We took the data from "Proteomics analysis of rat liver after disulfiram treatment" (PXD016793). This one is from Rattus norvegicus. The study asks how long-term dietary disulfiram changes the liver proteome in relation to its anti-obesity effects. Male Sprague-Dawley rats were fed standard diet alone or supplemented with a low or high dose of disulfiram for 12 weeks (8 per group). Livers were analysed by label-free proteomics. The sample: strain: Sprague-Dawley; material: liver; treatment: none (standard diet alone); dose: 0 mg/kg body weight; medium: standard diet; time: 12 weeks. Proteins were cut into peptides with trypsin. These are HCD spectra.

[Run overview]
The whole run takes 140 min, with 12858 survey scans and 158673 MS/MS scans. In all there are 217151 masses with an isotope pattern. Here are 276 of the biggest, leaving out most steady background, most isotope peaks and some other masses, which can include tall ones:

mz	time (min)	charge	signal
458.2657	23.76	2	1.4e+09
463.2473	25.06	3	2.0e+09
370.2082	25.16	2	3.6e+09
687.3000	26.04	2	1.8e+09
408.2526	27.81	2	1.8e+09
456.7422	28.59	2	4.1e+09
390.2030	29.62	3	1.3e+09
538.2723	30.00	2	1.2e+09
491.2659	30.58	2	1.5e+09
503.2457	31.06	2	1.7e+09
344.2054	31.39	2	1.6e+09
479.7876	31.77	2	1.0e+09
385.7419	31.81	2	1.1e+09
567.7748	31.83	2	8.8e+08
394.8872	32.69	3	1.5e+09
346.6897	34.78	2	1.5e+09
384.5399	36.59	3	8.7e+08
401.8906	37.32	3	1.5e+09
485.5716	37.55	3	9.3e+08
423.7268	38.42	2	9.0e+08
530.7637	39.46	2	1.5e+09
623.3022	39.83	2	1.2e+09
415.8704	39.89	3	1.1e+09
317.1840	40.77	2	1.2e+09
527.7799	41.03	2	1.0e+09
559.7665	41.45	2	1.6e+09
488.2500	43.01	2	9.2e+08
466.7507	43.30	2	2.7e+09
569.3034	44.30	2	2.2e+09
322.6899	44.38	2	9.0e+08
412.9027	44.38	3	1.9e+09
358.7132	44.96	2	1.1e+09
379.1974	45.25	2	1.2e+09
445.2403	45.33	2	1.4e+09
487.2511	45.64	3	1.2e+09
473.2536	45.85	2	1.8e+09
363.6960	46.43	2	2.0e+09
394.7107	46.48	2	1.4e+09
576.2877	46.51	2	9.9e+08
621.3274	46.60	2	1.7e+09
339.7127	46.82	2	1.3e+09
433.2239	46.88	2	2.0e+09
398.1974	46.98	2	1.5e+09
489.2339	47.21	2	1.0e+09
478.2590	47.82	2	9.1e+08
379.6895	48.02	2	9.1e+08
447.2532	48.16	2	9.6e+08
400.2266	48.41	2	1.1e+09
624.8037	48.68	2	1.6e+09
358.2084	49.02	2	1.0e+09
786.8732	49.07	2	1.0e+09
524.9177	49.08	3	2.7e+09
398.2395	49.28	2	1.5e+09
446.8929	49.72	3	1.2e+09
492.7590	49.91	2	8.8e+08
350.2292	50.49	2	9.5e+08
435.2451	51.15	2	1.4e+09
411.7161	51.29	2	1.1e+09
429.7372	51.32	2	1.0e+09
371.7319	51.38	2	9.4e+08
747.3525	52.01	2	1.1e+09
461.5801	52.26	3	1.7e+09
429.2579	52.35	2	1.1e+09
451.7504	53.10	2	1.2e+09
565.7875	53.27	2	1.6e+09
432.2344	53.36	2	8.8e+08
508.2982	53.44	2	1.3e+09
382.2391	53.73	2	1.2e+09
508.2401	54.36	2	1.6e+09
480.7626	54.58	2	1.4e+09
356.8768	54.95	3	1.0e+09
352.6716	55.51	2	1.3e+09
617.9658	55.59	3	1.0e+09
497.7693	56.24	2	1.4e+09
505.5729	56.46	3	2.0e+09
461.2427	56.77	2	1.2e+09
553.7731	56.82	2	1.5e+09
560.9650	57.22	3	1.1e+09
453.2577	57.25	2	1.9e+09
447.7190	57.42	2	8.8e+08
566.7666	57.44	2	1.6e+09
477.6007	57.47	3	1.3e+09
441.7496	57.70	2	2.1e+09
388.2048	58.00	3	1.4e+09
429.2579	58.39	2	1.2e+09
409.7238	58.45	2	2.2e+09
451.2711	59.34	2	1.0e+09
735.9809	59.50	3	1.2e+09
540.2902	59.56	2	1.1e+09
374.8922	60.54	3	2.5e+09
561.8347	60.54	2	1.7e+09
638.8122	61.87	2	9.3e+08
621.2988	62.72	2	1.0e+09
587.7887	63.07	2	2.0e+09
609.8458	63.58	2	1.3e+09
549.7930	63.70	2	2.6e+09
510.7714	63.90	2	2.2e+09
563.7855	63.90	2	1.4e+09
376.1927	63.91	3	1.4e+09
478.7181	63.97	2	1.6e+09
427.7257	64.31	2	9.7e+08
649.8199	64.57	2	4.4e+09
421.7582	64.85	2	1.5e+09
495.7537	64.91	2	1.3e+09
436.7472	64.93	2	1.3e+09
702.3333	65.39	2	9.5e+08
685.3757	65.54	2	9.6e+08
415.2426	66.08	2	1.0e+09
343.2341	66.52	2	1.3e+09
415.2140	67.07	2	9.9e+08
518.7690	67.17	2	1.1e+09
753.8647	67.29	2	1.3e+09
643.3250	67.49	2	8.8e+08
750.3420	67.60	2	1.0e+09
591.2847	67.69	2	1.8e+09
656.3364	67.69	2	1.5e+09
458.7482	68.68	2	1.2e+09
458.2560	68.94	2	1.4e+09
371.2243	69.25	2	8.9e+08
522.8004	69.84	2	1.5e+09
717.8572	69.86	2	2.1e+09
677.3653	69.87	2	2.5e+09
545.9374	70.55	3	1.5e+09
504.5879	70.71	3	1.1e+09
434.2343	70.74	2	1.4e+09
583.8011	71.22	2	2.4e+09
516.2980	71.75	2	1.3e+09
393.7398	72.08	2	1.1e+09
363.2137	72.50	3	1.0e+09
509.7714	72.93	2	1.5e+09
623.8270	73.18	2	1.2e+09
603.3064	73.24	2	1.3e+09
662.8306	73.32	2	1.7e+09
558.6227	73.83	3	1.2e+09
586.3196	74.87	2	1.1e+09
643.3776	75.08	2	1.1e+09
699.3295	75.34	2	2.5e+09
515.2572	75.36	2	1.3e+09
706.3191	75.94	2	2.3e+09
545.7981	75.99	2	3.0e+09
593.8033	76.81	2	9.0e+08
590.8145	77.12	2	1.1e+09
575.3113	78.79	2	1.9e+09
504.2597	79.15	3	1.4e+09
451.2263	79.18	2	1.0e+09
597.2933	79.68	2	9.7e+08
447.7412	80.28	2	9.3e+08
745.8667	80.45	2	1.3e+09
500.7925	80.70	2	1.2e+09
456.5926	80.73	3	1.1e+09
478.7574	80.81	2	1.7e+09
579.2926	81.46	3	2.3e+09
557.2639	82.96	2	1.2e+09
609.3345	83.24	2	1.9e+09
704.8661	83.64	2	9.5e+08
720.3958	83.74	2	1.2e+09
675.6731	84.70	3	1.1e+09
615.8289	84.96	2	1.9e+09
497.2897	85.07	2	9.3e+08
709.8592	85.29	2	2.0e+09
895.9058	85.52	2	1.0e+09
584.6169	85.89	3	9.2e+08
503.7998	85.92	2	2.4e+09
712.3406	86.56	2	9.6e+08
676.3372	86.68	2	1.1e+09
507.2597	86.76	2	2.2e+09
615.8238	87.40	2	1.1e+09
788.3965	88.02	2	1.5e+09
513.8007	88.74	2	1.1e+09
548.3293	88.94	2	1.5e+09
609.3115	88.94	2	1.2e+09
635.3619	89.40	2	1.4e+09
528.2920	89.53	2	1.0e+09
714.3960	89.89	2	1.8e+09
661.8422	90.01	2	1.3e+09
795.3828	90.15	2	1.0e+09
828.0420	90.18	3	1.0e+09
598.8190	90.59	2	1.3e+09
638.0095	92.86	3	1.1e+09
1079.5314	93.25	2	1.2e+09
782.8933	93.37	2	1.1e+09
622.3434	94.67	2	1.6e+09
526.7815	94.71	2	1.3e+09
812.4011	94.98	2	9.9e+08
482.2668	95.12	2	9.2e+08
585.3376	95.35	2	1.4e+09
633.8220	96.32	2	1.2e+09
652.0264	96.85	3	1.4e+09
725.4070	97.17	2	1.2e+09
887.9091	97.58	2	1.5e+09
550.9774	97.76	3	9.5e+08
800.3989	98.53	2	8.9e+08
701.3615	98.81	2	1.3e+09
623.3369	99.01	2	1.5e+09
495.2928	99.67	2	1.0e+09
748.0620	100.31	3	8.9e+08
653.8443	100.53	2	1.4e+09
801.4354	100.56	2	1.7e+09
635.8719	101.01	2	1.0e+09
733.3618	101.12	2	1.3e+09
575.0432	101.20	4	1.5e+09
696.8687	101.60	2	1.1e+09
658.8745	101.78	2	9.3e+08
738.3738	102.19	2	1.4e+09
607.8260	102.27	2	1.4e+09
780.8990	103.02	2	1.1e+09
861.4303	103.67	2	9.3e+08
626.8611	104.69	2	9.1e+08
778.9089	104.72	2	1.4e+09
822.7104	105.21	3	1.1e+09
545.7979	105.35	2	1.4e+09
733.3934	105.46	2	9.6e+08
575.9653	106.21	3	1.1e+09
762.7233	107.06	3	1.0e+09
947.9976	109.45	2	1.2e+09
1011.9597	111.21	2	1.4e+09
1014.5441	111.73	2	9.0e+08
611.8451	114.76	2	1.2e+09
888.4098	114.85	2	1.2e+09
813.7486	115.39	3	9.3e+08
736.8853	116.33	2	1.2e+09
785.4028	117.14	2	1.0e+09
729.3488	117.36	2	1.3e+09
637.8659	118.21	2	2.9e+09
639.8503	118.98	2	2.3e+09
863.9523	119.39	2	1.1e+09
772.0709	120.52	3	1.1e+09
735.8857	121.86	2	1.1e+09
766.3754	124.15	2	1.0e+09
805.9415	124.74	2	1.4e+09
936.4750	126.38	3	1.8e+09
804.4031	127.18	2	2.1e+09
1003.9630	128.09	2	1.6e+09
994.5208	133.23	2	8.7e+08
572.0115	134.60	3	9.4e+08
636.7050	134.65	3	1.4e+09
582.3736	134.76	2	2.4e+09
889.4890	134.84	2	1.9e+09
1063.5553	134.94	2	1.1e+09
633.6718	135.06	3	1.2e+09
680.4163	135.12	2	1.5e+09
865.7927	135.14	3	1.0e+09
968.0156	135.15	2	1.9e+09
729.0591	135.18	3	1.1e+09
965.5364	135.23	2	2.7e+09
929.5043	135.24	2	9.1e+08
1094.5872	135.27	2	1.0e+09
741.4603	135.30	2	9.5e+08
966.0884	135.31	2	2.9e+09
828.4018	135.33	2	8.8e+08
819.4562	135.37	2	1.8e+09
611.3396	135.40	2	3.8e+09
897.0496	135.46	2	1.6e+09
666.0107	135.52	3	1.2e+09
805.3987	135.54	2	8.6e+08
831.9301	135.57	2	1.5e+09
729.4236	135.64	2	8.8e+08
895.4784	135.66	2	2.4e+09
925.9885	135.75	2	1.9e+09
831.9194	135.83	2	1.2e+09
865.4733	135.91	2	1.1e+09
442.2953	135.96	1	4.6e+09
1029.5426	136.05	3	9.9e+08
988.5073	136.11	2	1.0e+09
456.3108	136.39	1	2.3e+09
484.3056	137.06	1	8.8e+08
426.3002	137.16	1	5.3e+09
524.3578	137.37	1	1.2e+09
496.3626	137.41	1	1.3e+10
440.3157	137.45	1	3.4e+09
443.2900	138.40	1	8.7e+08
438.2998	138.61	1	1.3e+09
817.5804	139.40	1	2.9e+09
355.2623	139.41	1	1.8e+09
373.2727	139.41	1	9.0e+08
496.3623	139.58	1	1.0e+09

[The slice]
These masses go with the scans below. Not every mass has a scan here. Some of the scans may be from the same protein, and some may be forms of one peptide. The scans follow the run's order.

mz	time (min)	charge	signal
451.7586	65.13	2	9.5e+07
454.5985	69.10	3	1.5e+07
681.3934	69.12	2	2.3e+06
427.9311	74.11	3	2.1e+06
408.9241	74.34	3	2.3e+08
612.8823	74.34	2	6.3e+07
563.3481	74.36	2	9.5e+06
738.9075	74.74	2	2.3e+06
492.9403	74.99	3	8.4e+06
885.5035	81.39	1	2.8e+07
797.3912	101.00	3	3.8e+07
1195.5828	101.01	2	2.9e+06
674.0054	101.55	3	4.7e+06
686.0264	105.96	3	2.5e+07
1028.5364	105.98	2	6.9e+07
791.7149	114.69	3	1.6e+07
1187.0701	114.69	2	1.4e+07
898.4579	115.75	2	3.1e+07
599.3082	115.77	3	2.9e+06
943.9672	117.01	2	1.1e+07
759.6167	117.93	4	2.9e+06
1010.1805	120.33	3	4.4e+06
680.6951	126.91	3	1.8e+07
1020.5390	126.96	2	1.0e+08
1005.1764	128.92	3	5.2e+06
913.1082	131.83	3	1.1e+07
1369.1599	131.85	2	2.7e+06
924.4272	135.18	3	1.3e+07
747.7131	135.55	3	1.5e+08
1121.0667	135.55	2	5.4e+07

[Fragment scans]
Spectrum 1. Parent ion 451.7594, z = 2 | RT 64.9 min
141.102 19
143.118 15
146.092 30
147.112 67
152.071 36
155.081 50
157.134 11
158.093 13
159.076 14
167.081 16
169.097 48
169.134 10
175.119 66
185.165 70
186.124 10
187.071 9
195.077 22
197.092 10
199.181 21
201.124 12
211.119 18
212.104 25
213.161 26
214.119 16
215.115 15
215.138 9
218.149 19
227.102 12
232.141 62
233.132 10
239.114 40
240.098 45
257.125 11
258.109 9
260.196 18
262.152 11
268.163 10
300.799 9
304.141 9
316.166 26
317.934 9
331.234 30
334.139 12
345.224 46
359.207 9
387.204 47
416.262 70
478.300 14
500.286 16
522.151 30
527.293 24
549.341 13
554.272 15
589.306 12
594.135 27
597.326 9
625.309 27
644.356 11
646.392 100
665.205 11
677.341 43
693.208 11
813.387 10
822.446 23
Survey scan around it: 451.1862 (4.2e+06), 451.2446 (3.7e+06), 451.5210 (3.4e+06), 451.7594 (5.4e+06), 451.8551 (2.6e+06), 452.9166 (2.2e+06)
Sequence: QQPAFALK, 0.99
Assignments:
- y1 +K, 147.112
- y2 +L, 260.196
- y3 +A, 331.234
- y4 +F, 478.300
- y5 +A, 549.341
- y6 +P, 646.392
- b2 +QQ, 257.125
- b2-H2O, 239.114
- b2-NH3, 240.098
- b5-H2O, 554.272
- b6-H2O, 625.309
- internal-PAF, 316.166
- internal-PAFA, 387.204
- internal-PAFAL, 500.286

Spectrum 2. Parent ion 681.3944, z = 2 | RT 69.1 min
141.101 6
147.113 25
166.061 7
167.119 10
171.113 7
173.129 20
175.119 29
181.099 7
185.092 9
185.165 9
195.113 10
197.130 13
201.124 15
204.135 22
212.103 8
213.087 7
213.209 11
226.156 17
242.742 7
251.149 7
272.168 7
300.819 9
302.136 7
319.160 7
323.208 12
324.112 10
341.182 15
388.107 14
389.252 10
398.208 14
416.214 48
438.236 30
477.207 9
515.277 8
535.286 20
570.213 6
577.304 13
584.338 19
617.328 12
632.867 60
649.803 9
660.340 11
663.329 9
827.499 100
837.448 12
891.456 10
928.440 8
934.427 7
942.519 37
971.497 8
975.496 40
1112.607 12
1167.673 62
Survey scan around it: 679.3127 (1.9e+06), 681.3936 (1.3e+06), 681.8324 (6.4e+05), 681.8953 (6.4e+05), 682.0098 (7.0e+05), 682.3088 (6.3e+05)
Sequence: PPPKDPVIETIR, 0.99
Assignments:
- y1 +R, 175.119
- y3 +TI, 389.252
- y7, 827.499
- y8 +D, 942.519
- y10 +PK, 1167.673
- y10²⁺, 584.338
- y11²⁺ +P, 632.867
- b2 +PP, 195.113
- b5 +PKD, 535.286
- a2, 167.119
- internal-PPK, 323.208
- internal-PKD, 341.182
- internal-PPKD, 438.236

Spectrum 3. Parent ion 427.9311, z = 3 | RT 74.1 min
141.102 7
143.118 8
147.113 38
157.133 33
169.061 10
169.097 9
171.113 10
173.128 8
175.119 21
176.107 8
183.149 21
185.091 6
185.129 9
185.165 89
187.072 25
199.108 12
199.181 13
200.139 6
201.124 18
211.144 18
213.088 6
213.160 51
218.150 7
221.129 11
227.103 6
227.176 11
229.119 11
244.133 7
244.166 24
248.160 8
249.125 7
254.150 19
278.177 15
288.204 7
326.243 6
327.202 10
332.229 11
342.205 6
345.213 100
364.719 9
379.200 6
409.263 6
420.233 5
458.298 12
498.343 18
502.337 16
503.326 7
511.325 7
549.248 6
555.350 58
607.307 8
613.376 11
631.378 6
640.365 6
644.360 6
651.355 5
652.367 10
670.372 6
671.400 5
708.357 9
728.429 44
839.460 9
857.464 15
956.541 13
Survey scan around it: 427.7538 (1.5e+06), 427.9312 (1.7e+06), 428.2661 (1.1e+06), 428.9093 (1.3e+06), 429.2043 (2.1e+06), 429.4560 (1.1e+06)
Sequence: VLIVEPEGIK[+57.0215]K, 0.90
Assignments:
- y1 +K, 147.113
- y2 +K[+57.0215], 332.229
- y4 +GI, 502.337
- y5 +E, 631.378
- y6 +P, 728.429
- y6²⁺, 364.719
- y7 +E, 857.464
- y8 +V, 956.541
- b2 +VL, 213.160
- b3 +I, 326.243
- y7-H2O, 839.460
- y7-H2O²⁺, 420.233
- a2, 185.165

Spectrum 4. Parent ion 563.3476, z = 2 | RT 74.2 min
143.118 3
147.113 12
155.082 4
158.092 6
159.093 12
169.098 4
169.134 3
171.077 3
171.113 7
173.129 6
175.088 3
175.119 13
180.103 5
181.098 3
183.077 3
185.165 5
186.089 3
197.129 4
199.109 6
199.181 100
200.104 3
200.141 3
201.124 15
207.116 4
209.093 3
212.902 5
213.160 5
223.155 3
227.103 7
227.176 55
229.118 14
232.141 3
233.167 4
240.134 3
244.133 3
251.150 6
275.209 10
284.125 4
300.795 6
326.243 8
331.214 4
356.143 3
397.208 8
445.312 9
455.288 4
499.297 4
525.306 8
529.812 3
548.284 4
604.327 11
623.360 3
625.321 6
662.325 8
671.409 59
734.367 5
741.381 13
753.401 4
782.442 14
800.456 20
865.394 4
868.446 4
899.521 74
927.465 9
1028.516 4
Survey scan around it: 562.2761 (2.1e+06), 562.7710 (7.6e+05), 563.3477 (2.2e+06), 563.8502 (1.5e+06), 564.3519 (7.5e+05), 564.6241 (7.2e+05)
Sequence: LIVEPEGIKK, 0.99
Assignments:
- y1 +K, 147.113
- y2 +K, 275.209
- y4 +GI, 445.312
- y6 +PE, 671.409
- y7 +E, 800.456
- y8 +V, 899.521
- b2 +LI, 227.176
- b3 +V, 326.243
- b4 +E, 455.288
- y7-H2O, 782.442
- a2, 199.181
- internal-GI-CO, 143.118
- internal-GI, 171.113
- internal-IV-CO, 185.165
- internal-EP-CO, 199.109
- internal-VE-CO, 201.124
- internal-EP-H2O, 209.093
- internal-IV, 213.160
- internal-EP, 227.103
- internal-VE, 229.118
- internal-PEG, 284.125
- internal-EPE, 356.143
- internal-PEGI, 397.208
- internal-PEGIK, 525.306

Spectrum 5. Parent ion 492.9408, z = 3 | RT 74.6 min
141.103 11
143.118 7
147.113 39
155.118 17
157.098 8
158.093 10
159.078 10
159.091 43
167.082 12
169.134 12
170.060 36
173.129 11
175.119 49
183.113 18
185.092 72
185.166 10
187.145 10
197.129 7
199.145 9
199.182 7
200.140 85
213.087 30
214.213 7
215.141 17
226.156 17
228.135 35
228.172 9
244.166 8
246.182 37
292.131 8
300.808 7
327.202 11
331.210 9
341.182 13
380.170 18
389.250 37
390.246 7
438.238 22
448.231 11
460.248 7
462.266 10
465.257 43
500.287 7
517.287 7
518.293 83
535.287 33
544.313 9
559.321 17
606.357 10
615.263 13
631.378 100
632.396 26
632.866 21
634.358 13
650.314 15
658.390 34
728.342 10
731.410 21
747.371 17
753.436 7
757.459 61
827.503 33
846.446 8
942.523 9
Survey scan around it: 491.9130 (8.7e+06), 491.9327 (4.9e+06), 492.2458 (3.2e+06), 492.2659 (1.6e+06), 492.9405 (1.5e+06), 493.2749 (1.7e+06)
Compared with scan 2, the neutral mass is about 115.03 Da heavier. The peaks in common include that scan's y1, y3, y7, y8 and y11²⁺. Shifted by that mass: that scan's b5 to 650.314 (b6 here).
Sequence: DPPPKDPVIETIR, 0.99
Assignments:
- y1 +R, 175.119
- y3 +TI, 389.250
- y4 +E, 518.293
- y5 +I, 631.378
- y7 +PV, 827.503
- y8 +D, 942.523
- y11²⁺ +PPK, 632.866
- b2 +DP, 213.087
- b5 +PPK, 535.287
- b6 +D, 650.314
- b7 +P, 747.371
- y1-NH3, 158.093
- y4-H2O, 500.287
- b3-H2O, 292.131
- a2, 185.092
- internal-PKD, 341.182
- internal-PPKD, 438.238
- internal-PPKDPV, 634.358

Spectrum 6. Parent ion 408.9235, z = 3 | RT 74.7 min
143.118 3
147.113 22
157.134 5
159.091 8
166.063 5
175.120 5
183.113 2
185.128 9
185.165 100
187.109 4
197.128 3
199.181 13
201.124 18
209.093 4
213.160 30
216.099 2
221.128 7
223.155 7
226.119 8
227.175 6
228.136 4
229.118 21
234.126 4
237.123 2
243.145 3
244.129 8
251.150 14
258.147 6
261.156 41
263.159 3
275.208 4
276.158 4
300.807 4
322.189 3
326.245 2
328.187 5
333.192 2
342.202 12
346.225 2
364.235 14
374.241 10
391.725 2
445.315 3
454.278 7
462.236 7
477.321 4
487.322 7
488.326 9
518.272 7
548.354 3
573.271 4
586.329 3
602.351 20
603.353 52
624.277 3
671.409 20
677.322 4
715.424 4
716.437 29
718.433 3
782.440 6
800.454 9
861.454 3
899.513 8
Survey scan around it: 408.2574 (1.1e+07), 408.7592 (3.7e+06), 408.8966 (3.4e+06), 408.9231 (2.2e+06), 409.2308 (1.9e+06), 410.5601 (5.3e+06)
Relative to scan 3, this peptide measures about 57.02 Da lighter. The peaks in common include that scan's b2, b3 and y1. Shifted by that mass: that scan's y2 to 275.208, y4 to 445.315, y6 to 671.409, y7 to 800.454, y8 to 899.513.
Sequence: VLIVEPEGIKK, 0.99
Assignments:
- y1 +K, 147.113
- y2 +K, 275.208
- y4 +GI, 445.315
- y6 +PE, 671.409
- y7 +E, 800.454
- y8 +V, 899.513
- b2 +VL, 213.160
- b3 +I, 326.245
- y7-H2O, 782.440
- y7-H2O²⁺, 391.725
- a2, 185.165
- internal-IVE, 342.202

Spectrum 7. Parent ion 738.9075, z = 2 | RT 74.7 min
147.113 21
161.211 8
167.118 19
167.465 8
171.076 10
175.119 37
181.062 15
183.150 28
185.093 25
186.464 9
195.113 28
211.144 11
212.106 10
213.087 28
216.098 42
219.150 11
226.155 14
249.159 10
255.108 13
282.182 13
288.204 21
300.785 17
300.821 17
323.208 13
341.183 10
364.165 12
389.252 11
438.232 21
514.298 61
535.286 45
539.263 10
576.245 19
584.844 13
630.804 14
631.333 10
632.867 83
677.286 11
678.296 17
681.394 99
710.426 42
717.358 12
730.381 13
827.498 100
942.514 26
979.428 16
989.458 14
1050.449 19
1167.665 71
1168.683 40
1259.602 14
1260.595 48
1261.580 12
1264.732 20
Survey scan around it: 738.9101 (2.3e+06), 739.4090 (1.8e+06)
Same neutral mass as scan 5, at another charge and at about the same time. The peaks in common include scan 5's b2, b5, y1, y3, y7, y8 and y11²⁺.
Sequence: DPPPKDPVIETIR, 0.99
Assignments:
- y1 +R, 175.119
- y2 +I, 288.204
- y3 +T, 389.252
- y7, 827.498
- y8 +D, 942.514
- y10 +PK, 1167.665
- y11 +P, 1264.732
- y11²⁺, 632.867
- y12²⁺ +P, 681.394
- b2 +DP, 213.087
- b5 +PPK, 535.286
- a2, 185.093
- internal-PP-CO, 167.118
- internal-PP, 195.113
- internal-PK, 226.155
- internal-PPK, 323.208
- internal-PKD, 341.183
- internal-PPKD, 438.232

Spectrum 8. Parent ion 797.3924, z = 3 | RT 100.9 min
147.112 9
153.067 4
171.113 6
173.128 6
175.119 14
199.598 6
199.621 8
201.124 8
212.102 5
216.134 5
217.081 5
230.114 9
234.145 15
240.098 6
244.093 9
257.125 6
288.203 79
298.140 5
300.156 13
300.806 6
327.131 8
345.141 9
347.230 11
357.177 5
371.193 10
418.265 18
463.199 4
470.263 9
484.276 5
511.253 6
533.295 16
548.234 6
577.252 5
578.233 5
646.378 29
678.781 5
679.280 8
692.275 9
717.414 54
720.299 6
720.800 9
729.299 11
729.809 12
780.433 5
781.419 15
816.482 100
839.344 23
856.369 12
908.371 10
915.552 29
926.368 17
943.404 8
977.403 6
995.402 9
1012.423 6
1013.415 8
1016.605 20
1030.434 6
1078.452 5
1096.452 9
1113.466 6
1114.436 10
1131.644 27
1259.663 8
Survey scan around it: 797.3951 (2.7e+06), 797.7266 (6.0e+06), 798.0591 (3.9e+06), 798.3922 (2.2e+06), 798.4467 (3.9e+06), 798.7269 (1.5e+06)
Sequence: QQNSHGGFSSTQDTVVALDALSK, 0.99
Assignments:
- y1 +K, 147.112
- y2 +S, 234.145
- y3 +L, 347.230
- y4 +A, 418.265
- y5 +D, 533.295
- y6 +L, 646.378
- y7 +A, 717.414
- y8 +V, 816.482
- y9 +V, 915.552
- y10 +T, 1016.605
- b2 +QQ, 257.125
- b8, 856.369
- b9 +S, 943.404
- b10 +S, 1030.434
- y2-H2O, 216.134
- y4-NH3²⁺, 201.124
- b2-NH3, 240.098
- b5-H2O, 577.252
- b5-NH3, 578.233
- b7-NH3, 692.275
- b8-NH3, 839.344
- b9-NH3, 926.368
- b9-H2O²⁺, 463.199
- b10-H2O, 1012.423
- b10-NH3, 1013.415
- b11-H2O, 1113.466
- b13-H2O²⁺, 678.781
- b13-NH3²⁺, 679.280
- b14-H2O²⁺, 729.299
- internal-VA, 171.113
- internal-TQ-H2O, 212.102
- internal-DT, 217.081
- internal-TQ, 230.114
- internal-QD, 244.093
- internal-ALD, 300.156
- internal-TQD-H2O, 327.131
- internal-TQD, 345.141
- internal-ALDA, 371.193

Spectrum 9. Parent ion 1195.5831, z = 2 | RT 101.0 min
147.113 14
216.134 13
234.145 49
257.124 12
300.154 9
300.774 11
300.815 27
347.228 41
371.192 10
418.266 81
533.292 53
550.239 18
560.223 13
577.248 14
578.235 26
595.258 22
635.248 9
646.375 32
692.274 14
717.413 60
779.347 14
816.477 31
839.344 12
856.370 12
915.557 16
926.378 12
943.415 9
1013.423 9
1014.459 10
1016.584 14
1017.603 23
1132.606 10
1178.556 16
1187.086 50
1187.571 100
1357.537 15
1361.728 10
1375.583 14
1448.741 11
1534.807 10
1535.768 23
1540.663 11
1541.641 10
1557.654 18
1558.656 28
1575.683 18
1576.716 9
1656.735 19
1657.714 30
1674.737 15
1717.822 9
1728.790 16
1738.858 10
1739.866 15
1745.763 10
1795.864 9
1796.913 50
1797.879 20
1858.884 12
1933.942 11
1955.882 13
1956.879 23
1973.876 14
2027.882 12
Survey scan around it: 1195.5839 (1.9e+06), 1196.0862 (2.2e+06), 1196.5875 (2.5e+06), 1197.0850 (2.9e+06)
The same neutral mass as scan 8, in a different charge state and at about the same time. The peaks in common include scan 8's y2, y3, y4, y5, y6, y7, y8 and y9.
Sequence: QQNSHGGFSSTQDTVVALDALSK, 0.99
Assignments:
- y1 +K, 147.113
- y2 +S, 234.145
- y3 +L, 347.228
- y4 +A, 418.266
- y5 +D, 533.292
- y6 +L, 646.375
- y7 +A, 717.413
- y8 +V, 816.477
- y9 +V, 915.557
- y15, 1534.807
- b2 +QQ, 257.124
- b5 +NSH, 595.258
- b8 +GGF, 856.370
- y2-H2O, 216.134
- b5-H2O, 577.248
- b5-NH3, 578.235
- b6-NH3, 635.248
- b7-NH3, 692.274
- b8-NH3, 839.344
- b9-NH3, 926.378
- b13-NH3, 1357.537
- b15-NH3, 1557.654
- b16-NH3, 1656.735
- b19-NH3, 1955.882
- internal-ALD, 300.154
- internal-ALDA, 371.192
- b15-NH3 iso1, 1558.656
- b19-NH3 iso1, 1956.879

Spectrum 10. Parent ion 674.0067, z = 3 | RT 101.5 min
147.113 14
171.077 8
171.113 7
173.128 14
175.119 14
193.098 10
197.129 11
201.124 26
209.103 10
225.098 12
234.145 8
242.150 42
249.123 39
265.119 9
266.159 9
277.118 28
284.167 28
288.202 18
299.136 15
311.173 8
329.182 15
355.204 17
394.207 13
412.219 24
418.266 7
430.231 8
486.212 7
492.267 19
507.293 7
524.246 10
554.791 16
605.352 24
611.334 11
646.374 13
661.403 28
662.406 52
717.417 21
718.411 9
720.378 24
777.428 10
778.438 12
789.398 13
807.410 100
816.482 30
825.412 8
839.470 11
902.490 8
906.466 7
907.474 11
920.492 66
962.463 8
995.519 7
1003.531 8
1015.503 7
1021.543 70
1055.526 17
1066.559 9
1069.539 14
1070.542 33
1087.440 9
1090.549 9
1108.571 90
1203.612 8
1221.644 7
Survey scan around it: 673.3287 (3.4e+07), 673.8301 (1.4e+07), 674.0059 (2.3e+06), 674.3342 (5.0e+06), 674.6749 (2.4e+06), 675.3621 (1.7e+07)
Relative to scan 9, the neutral mass is about 370.15 Da lighter. Shared peaks include that scan's y1, y2, y4, y6, y7 and y8. Shifted by that mass: that scan's b5 to 225.098 (b2 here), b8 to 486.212 (b5 here).
Sequence: SHGGFSSTQDTVVALDALSK, 0.90
Assignments:
- y1 +K, 147.113
- y2 +S, 234.145
- y4 +AL, 418.266
- y6 +LD, 646.374
- y7 +A, 717.417
- y8 +V, 816.482
- b2 +SH, 225.098
- b5 +GGF, 486.212
- y4-NH3²⁺, 201.124
- b11-H2O, 1087.440

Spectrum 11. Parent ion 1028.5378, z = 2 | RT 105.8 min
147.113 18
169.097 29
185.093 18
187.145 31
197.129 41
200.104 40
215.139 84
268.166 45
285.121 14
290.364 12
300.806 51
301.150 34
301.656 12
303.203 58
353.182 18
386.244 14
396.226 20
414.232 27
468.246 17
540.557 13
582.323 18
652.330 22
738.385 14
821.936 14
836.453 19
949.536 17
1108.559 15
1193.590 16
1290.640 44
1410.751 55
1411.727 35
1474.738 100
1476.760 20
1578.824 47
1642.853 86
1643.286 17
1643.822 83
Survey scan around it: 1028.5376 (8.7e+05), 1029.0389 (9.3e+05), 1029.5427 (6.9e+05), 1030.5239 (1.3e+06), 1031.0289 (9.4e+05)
Sequence: LTAQPAPSPEDLALSM[+15.9949]GTIK, 0.90
Assignments:
- y1 +K, 147.113
- y6, 652.330
- y8 +AL, 836.453
- y9 +L, 949.536
- y11 +ED, 1193.590
- y12 +P, 1290.640
- y14 +PS, 1474.738
- y16 +PA, 1642.853
- y16²⁺, 821.936
- b2 +LT, 215.139
- b4 +AQ, 414.232
- b6 +PA, 582.323
- y14-CH4SO, 1410.751
- y16-CH4SO, 1578.824
- b2-H2O, 197.129
- b3-H2O, 268.166
- b4-H2O, 396.226
- a2, 187.145
- internal-PA, 169.097
- internal-PS, 185.093
- internal-AQ, 200.104
- internal-TAQ, 301.150
- internal-PAPS, 353.182

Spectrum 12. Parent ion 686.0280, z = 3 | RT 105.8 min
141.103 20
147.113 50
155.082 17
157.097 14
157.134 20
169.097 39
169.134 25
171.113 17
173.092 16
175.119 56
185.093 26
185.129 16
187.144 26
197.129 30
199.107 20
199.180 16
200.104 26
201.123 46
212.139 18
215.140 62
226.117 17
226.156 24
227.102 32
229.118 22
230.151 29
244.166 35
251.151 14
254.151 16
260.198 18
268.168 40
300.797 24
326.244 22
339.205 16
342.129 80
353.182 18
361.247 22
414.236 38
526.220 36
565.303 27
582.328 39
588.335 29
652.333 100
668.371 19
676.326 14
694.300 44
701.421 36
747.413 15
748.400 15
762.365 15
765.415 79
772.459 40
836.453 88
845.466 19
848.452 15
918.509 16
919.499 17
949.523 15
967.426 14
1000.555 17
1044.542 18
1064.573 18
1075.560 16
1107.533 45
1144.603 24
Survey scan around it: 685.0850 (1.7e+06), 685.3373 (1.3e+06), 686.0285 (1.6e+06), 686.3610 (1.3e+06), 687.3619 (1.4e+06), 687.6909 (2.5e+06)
Same neutral mass as scan 11, at another charge and at about the same time. The peaks in common include that scan's b2, b4, b6, y1, y6, y8 and y9.
Sequence: LTAQPAPSPEDLALSM[+15.9949]GTIK, 0.99
Assignments:
- y1 +K, 147.113
- y2 +I, 260.198
- y3 +T, 361.247
- y5 +M[+15.9949]G, 565.303
- y6 +S, 652.333
- y7 +L, 765.415
- y8 +A, 836.453
- y9 +L, 949.523
- y10 +D, 1064.573
- b2 +LT, 215.140
- b4 +AQ, 414.236
- b6 +PA, 582.328
- b11, 1107.533
- y4-NH3²⁺, 201.123
- y6-CH4SO, 588.335
- y7-CH4SO, 701.421
- y7-H2O, 747.413
- y8-CH4SO, 772.459
- b2-H2O, 197.129
- b3-H2O, 268.168
- b8-H2O, 748.400
- b9-H2O, 845.466
- a2, 187.144
- internal-PA-CO, 141.103
- internal-TA-H2O, 155.082
- internal-PS-CO, 157.097
- internal-LA-CO, 157.134
- internal-PA, 169.097
- internal-TA, 173.092
- internal-PS, 185.093
- internal-LA, 185.129
- internal-PE-CO, 199.107
- internal-AQ, 200.104
- internal-QP, 226.117
- internal-PE, 227.102
- internal-DL, 229.118
- internal-PED, 342.129
- internal-PAPS, 353.182

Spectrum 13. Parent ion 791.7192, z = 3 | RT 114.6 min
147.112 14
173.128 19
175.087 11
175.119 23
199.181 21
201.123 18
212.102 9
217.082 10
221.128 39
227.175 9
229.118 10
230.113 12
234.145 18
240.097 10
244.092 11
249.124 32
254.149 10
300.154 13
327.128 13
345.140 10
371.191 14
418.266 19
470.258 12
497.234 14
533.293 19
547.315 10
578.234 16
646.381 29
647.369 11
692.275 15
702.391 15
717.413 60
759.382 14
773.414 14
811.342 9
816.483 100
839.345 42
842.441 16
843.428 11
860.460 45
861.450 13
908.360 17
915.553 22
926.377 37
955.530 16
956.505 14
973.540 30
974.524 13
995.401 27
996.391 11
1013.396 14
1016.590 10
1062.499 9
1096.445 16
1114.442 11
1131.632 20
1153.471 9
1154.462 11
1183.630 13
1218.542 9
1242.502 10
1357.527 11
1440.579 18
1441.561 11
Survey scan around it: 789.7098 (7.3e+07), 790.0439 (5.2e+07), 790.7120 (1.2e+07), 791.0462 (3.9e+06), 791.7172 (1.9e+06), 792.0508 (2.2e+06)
Compared with scan 9, this peptide measures about 17.02 Da lighter. The peaks in common include scan 9's y1, y2, y4, y5, y6, y7, y8 and y9. Moved by the same mass: that scan's b5 to 578.234, b8 to 839.345.
Sequence: [-17.0265]-QQNSHGGFSSTQDTVVALDALSK, 0.99
Assignments:
- y1 +K, 147.112
- y2 +S, 234.145
- y4 +AL, 418.266
- y5 +D, 533.293
- y6 +L, 646.381
- y7 +A, 717.413
- y8 +V, 816.483
- y9 +V, 915.553
- y10 +T, 1016.590
- y11 +D, 1131.632
- b2 +[-17.0265]-QQ, 240.097
- b5 +NSH, 578.234
- b7 +GG, 692.275
- b8 +F, 839.345
- b9 +S, 926.377
- b10 +S, 1013.396
- b11 +T, 1114.442
- b12 +Q, 1242.502
- b13 +D, 1357.527
- y4-NH3²⁺, 201.123
- y15-NH3²⁺, 759.382
- y17-NH3²⁺, 861.450
- b9-H2O, 908.360
- b10-H2O, 995.401
- b10-NH3, 996.391
- b11-H2O, 1096.445
- b14-H2O, 1440.579
- b14-NH3, 1441.561
- a2, 212.102
- internal-DT, 217.082
- internal-LD, 229.118
- internal-TQ, 230.113
- internal-QD, 244.092
- internal-ALD, 300.154
- internal-TQD-H2O, 327.128
- internal-TQD, 345.140
- internal-ALDA, 371.191

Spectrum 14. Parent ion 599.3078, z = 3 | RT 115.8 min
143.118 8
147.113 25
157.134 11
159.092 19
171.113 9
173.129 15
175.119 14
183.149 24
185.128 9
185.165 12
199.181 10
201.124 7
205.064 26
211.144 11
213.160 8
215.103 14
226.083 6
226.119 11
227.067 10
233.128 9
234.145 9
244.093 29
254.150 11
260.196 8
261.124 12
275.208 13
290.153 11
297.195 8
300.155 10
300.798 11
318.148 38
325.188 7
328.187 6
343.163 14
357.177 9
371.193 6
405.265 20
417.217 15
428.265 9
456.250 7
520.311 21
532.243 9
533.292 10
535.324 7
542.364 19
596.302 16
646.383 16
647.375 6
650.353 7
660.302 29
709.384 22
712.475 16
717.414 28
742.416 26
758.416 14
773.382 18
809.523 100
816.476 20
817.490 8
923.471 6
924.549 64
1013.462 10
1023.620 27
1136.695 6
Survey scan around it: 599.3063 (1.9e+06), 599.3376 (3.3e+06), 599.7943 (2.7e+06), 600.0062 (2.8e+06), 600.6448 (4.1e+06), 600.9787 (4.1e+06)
Compared with scan 10, this peptide measures about 224.10 Da lighter. Shared peaks include that scan's y1, y2, y6, y7 and y8.
Sequence: GGFSSTQDTVVALDALSK, 0.90
Assignments:
- y1 +K, 147.113
- y2 +S, 234.145
- y5 +DAL, 533.292
- y6 +L, 646.383
- y7 +A, 717.414
- y8 +V, 816.476
- y4-NH3²⁺, 201.124

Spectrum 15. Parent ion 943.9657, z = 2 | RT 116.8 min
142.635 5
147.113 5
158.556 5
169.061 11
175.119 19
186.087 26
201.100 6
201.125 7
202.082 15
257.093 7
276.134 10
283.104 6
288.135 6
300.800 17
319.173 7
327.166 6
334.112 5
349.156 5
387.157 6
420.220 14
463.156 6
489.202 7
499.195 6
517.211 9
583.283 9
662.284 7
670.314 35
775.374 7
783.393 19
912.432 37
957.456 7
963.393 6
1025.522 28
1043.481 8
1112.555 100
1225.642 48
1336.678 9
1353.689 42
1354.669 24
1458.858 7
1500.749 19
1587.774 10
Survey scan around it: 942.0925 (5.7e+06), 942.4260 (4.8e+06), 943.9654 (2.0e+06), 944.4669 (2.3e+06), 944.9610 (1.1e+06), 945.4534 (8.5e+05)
Sequence: GQNSFQISLEISYTGSR, 0.99
Assignments:
- y1 +R, 175.119
- y3 +GS, 319.173
- y4 +T, 420.220
- y5 +Y, 583.283
- y6 +S, 670.314
- y7 +I, 783.393
- y8 +E, 912.432
- y9 +L, 1025.522
- y10 +S, 1112.555
- y11 +I, 1225.642
- y12 +Q, 1353.689
- y13 +F, 1500.749
- y14 +S, 1587.774
- b2 +GQ, 186.087
- b4 +NS, 387.157
- b6 +FQ, 662.284
- b7 +I, 775.374
- y12-NH3, 1336.678
- b2-NH3, 169.061
- b3-NH3, 283.104
- b5-NH3, 517.211
- internal-IS, 201.125
- internal-NS, 202.082
- internal-FQ, 276.134

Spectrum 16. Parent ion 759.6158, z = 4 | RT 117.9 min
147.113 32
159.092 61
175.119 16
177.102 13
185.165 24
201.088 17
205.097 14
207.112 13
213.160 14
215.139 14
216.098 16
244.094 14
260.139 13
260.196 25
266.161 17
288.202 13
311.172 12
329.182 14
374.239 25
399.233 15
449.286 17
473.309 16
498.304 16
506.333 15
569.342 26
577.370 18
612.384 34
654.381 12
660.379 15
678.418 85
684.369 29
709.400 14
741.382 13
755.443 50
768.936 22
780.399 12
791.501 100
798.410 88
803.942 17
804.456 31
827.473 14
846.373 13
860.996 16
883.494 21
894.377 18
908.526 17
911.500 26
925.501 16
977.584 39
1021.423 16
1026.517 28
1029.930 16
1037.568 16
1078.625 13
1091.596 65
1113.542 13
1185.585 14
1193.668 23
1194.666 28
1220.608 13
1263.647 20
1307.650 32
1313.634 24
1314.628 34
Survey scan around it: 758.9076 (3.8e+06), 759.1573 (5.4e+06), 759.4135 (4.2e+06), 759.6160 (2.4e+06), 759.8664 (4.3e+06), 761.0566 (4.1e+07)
Sequence: HKDGSYSAFGDHNGQGQGNTWLTAFVLK, 0.90
Assignments:
- y1 +K, 147.113
- y2 +L, 260.196
- y4 +FV, 506.333
- y5 +A, 577.370
- y6 +T, 678.418
- y7 +L, 791.501
- y8 +W, 977.584
- y9 +T, 1078.625
- b2 +HK, 266.161
- b8, 846.373
- b20²⁺, 1029.930
- b20-NH3²⁺, 1021.423
- immonium W, 159.092
Likely co-fragmented peptide: RLEVADGGLDSAELATQLGVEHQAVVGAVK (4+, m/z 758.91): y4 374.239, b3 399.233, y5 473.309, b4 498.304, b5 569.342, b6 684.369, b8 798.410, y9 908.526, b10 1026.517, y10 1037.568, y12 1193.668, b13 1313.634

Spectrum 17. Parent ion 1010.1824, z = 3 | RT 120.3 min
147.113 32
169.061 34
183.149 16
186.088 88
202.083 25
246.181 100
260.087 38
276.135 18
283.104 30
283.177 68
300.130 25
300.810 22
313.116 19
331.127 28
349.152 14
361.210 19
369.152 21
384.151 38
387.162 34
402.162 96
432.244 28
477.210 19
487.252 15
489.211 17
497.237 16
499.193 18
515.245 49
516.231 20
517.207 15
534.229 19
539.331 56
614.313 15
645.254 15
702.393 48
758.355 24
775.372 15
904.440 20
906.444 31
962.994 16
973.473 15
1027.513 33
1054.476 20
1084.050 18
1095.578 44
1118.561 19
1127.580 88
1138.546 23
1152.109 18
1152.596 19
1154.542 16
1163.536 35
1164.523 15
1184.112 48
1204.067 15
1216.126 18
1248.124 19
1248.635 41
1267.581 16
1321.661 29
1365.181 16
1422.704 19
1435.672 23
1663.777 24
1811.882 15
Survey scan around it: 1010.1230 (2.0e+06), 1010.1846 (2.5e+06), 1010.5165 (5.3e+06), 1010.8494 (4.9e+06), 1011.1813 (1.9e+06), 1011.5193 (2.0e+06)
Compared with scan 15, this peptide measures about 1141.61 Da heavier. Recurring here: scan 15's b2, b4 and b7.
Sequence: GQNSFQISLEISYTGSRPASNM[+15.9949]VIADVK, 0.90
Assignments:
- y1 +K, 147.113
- y2 +V, 246.181
- y3 +D, 361.210
- y4 +A, 432.244
- y17, 1811.882
- y17²⁺, 906.444
- y18²⁺ +I, 962.994
- y19²⁺ +E, 1027.513
- y20²⁺ +L, 1084.050
- y21²⁺ +S, 1127.580
- y22²⁺ +I, 1184.112
- y23²⁺ +Q, 1248.124
- y24²⁺ +F, 1321.661
- y25²⁺ +S, 1365.181
- b2 +GQ, 186.088
- b3 +N, 300.130
- b4 +S, 387.162
- b5 +F, 534.229
- b7 +QI, 775.372
- y21-CH4SO²⁺, 1095.578
- y21-H2O²⁺, 1118.561
- y22-CH4SO²⁺, 1152.109
- b2-NH3, 169.061
- b3-NH3, 283.104
- b4-H2O, 369.152
- b5-NH3, 517.207
- b6-NH3, 645.254
- b7-NH3, 758.355
- internal-NS, 202.083
- internal-FQ, 276.135
- internal-NSF, 349.152
- internal-QNSF, 477.210
- y23²⁺ iso1, 1248.635

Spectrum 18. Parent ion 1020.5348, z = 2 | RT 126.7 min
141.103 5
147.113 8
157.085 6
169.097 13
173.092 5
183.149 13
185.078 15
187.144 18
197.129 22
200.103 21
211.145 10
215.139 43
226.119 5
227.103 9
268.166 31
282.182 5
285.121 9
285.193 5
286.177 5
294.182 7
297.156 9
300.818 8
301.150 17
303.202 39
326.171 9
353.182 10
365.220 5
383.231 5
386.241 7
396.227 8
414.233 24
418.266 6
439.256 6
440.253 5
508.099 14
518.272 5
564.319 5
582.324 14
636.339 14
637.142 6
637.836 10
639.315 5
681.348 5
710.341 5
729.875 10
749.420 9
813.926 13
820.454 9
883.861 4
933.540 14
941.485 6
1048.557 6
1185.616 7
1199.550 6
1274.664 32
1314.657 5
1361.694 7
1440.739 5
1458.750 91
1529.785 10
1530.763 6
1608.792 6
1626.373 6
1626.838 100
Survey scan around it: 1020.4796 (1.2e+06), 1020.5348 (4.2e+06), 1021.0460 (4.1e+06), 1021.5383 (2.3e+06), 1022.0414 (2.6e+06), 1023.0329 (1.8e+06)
Relative to scan 11, the neutral mass is about 16.01 Da lighter. Shared peaks include scan 11's b2, b4, b6 and y1. Moved by the same mass: scan 11's y6 to 636.339, y8 to 820.454, y9 to 933.540, y14 to 1458.750, y16 to 1626.838.
Sequence: LTAQPAPSPEDLALSMGTIK, 0.99
Assignments:
- y1 +K, 147.113
- y4 +GTI, 418.266
- y6 +SM, 636.339
- y7 +L, 749.420
- y8 +A, 820.454
- y9 +L, 933.540
- y10 +D, 1048.557
- y12 +PE, 1274.664
- y12²⁺, 637.836
- y13 +S, 1361.694
- y13²⁺, 681.348
- y14 +P, 1458.750
- y14²⁺, 729.875
- y15 +A, 1529.785
- y16 +P, 1626.838
- y16²⁺, 813.926
- b2 +LT, 215.139
- b3 +A, 286.177
- b4 +Q, 414.233
- b6 +PA, 582.324
- y14-H2O, 1440.739
- b2-H2O, 197.129
- b3-H2O, 268.166
- b4-H2O, 396.227
- b6-H2O, 564.319
- a2, 187.144
- a4, 386.241
- internal-PA-CO, 141.103
- internal-PA, 169.097
- internal-TA, 173.092
- internal-AQ, 200.103
- internal-QP, 226.119
- internal-PE, 227.103
- internal-AQP, 297.156
- internal-TAQ, 301.150
- internal-PAPS, 353.182

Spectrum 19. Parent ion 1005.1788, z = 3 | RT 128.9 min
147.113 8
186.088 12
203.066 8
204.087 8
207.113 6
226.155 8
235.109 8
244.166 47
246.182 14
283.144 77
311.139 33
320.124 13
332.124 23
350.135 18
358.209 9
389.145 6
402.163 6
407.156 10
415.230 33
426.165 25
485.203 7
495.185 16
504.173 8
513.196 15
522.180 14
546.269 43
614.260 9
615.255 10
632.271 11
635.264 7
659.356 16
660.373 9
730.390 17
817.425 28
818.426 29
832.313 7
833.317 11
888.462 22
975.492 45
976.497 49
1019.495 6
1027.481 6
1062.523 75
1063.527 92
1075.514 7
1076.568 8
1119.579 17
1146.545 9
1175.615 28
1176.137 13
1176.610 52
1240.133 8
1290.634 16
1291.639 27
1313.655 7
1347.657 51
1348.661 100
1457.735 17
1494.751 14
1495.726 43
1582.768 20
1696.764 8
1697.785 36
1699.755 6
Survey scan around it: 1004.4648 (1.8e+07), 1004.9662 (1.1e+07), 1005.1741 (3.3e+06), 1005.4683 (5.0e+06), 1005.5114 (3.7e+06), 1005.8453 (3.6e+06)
Sequence: GQNSFQISLEISYTGSRPASNMVIADVK isolated at M+1, 0.60
Assignments:
- y1 +K, 147.113
- y2 +V, 246.182
- y9, 976.497
- y21²⁺, 1119.579
- y22²⁺ +I, 1176.137
- y23²⁺ +Q, 1240.133
- b2 +GQ, 186.088
- b9, 975.492
- b20²⁺, 1062.523
- y25-NH3²⁺, 1348.661

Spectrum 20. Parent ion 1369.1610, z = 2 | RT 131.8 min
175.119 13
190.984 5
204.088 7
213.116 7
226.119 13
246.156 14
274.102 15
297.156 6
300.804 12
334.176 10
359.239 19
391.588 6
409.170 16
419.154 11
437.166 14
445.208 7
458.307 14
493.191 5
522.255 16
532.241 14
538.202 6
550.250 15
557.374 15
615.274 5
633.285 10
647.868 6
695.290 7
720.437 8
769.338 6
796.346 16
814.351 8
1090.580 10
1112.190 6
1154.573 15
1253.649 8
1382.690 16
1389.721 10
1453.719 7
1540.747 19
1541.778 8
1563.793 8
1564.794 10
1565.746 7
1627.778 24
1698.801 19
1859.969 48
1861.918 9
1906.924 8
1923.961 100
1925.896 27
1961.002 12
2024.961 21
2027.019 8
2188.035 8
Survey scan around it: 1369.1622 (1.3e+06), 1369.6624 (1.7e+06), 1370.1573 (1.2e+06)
Sequence: SEGYLYTPQASSAEVEM[+15.9949]SAYVVLAR, 0.99
Assignments:
- y1 +R, 175.119
- y2 +A, 246.156
- y3 +L, 359.239
- y4 +V, 458.307
- y5 +V, 557.374
- y6 +Y, 720.437
- y10, 1154.573
- y11 +V, 1253.649
- y12 +E, 1382.690
- y13 +A, 1453.719
- y14 +S, 1540.747
- y15 +S, 1627.778
- y16 +A, 1698.801
- y18 +PQ, 1923.961
- y19 +T, 2024.961
- y20 +Y, 2188.035
- b3 +SEG, 274.102
- b4 +Y, 437.166
- b5 +L, 550.250
- b7 +YT, 814.351
- y10-CH4SO, 1090.580
- y13-CH4SO, 1389.721
- y15-CH4SO, 1563.793
- y18-NH3, 1906.924
- b4-H2O, 419.154
- b5-H2O, 532.241
- b6-H2O, 695.290
- b7-H2O, 796.346
- a4, 409.170
- a5, 522.255
- internal-PQ, 226.119
- internal-PQA, 297.156
- internal-GYL, 334.176
- y15-CH4SO iso1, 1564.794

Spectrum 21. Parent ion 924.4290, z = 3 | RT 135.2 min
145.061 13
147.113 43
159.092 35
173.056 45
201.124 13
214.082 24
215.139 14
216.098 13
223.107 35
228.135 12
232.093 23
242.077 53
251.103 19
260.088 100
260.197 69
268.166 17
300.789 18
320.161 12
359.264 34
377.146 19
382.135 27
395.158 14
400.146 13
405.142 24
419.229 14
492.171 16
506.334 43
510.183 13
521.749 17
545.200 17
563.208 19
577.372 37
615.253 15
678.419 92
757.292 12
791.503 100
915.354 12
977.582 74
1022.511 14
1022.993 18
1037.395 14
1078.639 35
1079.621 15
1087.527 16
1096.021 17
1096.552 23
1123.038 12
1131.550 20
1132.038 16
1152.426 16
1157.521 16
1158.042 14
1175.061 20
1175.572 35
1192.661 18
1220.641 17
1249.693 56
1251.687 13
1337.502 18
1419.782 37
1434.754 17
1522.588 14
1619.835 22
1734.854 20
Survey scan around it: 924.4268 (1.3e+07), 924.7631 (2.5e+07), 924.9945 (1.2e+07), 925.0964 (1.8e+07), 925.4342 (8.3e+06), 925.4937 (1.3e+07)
Against scan 16, the neutral mass is about 264.17 Da lighter. Recurring here: that scan's y1, y2, y4, y5, y6, y7, y8 and y9.
Sequence: DGSYSAFGDHN[+0.9840]GQGQGNTWLTAFVLK, 0.95
Assignments:
- y1 +K, 147.113
- y2 +L, 260.197
- y3 +V, 359.264
- y4 +F, 506.334
- y5 +A, 577.372
- y6 +T, 678.419
- y7 +L, 791.503
- y8 +W, 977.582
- y9 +T, 1078.639
- y10 +N, 1192.661
- y11 +G, 1249.693
- y15, 1619.835
- y20²⁺, 1096.021
- y21²⁺ +A, 1131.550
- y22²⁺ +S, 1175.061
- b2 +DG, 173.056
- b3 +S, 260.088
- b5 +YS, 510.183
- b10, 1037.395
- b11 +N[+0.9840], 1152.426
- b13 +GQ, 1337.502
- b15 +GQ, 1522.588
- y20-NH3²⁺, 1087.527
- y21-NH3²⁺, 1123.038
- b3-H2O, 242.077
- b4-H2O, 405.142
- b5-H2O, 492.171
- b6-H2O, 563.208
- a2, 145.061
- a3, 232.093
- internal-LT, 215.139
- internal-NT, 216.098
- internal-SY-CO, 223.107
- internal-SY, 251.103
- internal-TAF, 320.161
- internal-GSYS, 395.158
- internal-TAFV, 419.229
- immonium W, 159.092
- y22²⁺ iso1, 1175.572

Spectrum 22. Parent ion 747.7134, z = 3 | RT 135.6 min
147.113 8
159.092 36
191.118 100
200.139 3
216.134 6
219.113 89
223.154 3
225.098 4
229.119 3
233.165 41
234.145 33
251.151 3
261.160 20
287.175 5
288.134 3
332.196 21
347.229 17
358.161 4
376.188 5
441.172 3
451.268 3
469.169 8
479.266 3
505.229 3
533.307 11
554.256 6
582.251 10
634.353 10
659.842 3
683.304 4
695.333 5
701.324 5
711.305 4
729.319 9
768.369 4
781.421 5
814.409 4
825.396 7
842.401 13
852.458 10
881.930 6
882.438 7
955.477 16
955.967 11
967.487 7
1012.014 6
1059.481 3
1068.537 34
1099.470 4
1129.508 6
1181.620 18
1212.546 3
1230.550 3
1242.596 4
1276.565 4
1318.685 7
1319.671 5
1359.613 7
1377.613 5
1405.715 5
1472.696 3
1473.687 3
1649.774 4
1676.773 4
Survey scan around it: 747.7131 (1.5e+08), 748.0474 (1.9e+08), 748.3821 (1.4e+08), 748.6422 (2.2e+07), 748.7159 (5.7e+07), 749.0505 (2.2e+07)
Sequence: AFIFIDESHITDAFTWLSK, 0.99
Assignments:
- y1 +K, 147.113
- y2 +S, 234.145
- y3 +L, 347.229
- y4 +W, 533.307
- y5 +T, 634.353
- y6 +F, 781.421
- y7 +A, 852.458
- y8 +D, 967.487
- y9 +T, 1068.537
- y10 +I, 1181.620
- y11 +H, 1318.685
- y11²⁺, 659.842
- y12 +S, 1405.715
- y14 +DE, 1649.774
- y14²⁺, 825.396
- y15²⁺ +I, 881.930
- y16²⁺ +F, 955.477
- y17²⁺ +I, 1012.014
- b2 +AF, 219.113
- b3 +I, 332.196
- b4 +F, 479.266
- b12²⁺, 695.333
- y2-H2O, 216.134
- a2, 191.118
- a4, 451.268
- internal-HI-CO, 223.154
- internal-SH, 225.098
- internal-ID, 229.119
- internal-FI-CO, 233.165
- internal-HI, 251.151
- internal-FI, 261.160
- internal-TW, 288.134
- internal-IDE, 358.161
- internal-FID, 376.188
- internal-DESH, 469.169
- internal-FIDE, 505.229
- immonium W, 159.092
- y15²⁺ iso1, 882.438

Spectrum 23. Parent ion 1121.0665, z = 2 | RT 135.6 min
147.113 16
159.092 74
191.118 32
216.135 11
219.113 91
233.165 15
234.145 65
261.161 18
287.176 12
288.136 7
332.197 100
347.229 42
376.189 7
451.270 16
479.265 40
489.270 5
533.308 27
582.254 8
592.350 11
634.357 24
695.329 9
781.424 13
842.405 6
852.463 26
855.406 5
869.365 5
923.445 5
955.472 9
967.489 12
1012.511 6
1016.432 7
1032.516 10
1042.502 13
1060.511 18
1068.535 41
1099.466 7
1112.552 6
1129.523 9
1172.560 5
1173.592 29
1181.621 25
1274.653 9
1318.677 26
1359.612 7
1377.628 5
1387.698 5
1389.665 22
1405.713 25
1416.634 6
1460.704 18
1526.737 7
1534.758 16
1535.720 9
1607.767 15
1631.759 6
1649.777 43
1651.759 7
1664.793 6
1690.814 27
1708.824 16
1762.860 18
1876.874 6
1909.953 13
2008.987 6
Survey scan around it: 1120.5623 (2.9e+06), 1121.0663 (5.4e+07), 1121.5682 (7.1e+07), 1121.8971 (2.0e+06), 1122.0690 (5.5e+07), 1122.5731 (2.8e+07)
Same neutral mass as scan 22, in a different charge state and at about the same time. Recurring here: that scan's y7, y8, y9, y10, y11, y12, y14 and y16²⁺.
Sequence: AFIFIDESHITDAFTWLSK, 0.99
Assignments:
- y1 +K, 147.113
- y2 +S, 234.145
- y3 +L, 347.229
- y4 +W, 533.308
- y5 +T, 634.357
- y6 +F, 781.424
- y7 +A, 852.463
- y8 +D, 967.489
- y9 +T, 1068.535
- y10 +I, 1181.621
- y11 +H, 1318.677
- y12 +S, 1405.713
- y13 +E, 1534.758
- y14 +D, 1649.777
- y15 +I, 1762.860
- y16²⁺ +F, 955.472
- b2 +AF, 219.113
- b3 +I, 332.197
- b4 +F, 479.265
- b5 +I, 592.350
- b8 +DES, 923.445
- b9 +H, 1060.511
- b10 +I, 1173.592
- b11 +T, 1274.653
- b12 +D, 1389.665
- b13 +A, 1460.704
- b14 +F, 1607.767
- b15 +T, 1708.824
- y2-H2O, 216.135
- y12-H2O, 1387.698
- y14-H2O, 1631.759
- b9-H2O, 1042.502
- b15-H2O, 1690.814
- b16-H2O, 1876.874
- a2, 191.118
- a4, 451.270
- a9, 1032.516
- prec-NH3²⁺, 1112.552
- internal-FI-CO, 233.165
- internal-FI, 261.161
- internal-TW, 288.136
- internal-FID, 376.189
- internal-IFID, 489.270
- immonium W, 159.092

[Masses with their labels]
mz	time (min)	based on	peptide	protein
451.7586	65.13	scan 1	QQPAFALK	Mug1 (or a close relative)
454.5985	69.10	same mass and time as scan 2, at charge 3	PPPKDPVIETIR	Mug1 (or a close relative)
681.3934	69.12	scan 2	PPPKDPVIETIR	Mug1 (or a close relative)
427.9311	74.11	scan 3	VLIVEPEGIK[+57.0215]K	Mug1 (or a close relative)
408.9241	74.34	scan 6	VLIVEPEGIKK	Mug1 (or a close relative)
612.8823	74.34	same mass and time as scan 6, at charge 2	VLIVEPEGIKK	Mug1 (or a close relative)
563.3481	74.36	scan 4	LIVEPEGIKK	Mug1 (or a close relative)
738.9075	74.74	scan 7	DPPPKDPVIETIR	Mug1 (or a close relative)
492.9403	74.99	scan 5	DPPPKDPVIETIR	Mug1 (or a close relative)
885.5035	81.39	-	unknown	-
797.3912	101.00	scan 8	QQNSHGGFSSTQDTVVALDALSK	Mug1 (or a close relative)
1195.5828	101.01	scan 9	QQNSHGGFSSTQDTVVALDALSK	Mug1 (or a close relative)
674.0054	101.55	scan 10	SHGGFSSTQDTVVALDALSK	Mug1 (or a close relative)
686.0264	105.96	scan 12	LTAQPAPSPEDLALSM[+15.9949]GTIK	Mug1 (or a close relative)
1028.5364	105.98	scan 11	LTAQPAPSPEDLALSM[+15.9949]GTIK	Mug1 (or a close relative)
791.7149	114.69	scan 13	[-17.0265]-QQNSHGGFSSTQDTVVALDALSK	Mug1 (or a close relative)
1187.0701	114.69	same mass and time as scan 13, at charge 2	[-17.0265]-QQNSHGGFSSTQDTVVALDALSK	Mug1 (or a close relative)
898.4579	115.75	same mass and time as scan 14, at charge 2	GGFSSTQDTVVALDALSK	Mug1 (or a close relative)
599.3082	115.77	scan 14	GGFSSTQDTVVALDALSK	Mug1 (or a close relative)
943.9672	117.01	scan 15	GQNSFQISLEISYTGSR	Mug1 (or a close relative)
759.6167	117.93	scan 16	HKDGSYSAFGDHNGQGQGNTWLTAFVLK	Mug1 (or a close relative)
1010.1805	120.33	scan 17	GQNSFQISLEISYTGSRPASNM[+15.9949]VIADVK	Mug1 (or a close relative)
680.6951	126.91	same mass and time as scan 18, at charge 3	LTAQPAPSPEDLALSMGTIK	Mug1 (or a close relative)
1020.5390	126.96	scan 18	LTAQPAPSPEDLALSMGTIK	Mug1 (or a close relative)
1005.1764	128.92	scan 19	GQNSFQISLEISYTGSRPASNMVIADVK isolated at M+1 (uncertain)	Mug1 (or a close relative), if the peptide is right
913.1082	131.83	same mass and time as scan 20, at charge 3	SEGYLYTPQASSAEVEM[+15.9949]SAYVVLAR	Mug1 (or a close relative)
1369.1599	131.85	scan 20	SEGYLYTPQASSAEVEM[+15.9949]SAYVVLAR	Mug1 (or a close relative)
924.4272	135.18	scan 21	DGSYSAFGDHN[+0.9840]GQGQGNTWLTAFVLK	Mug1 (or a close relative)
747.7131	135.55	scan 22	AFIFIDESHITDAFTWLSK	Mug1 (or a close relative)
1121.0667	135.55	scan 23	AFIFIDESHITDAFTWLSK	Mug1 (or a close relative)

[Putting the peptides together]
- Scans 1, 2, 3, 4, 5, 6, 7, 8, 9, 10, 11, 12, 13, 14, 15, 16, 17, 18, 20, 21, 22 and 23: 15 peptides of Murinoglobulin-1 (Mug1, Q03626). These scans cover residues 733-745, 915-925, 1033-1060, 1067-1085, 1205-1249, 1254-1276, 1350-1357 and 1370-1397 of its 1487 residues. Each could also come from a close relative. Scan 19 may belong here too.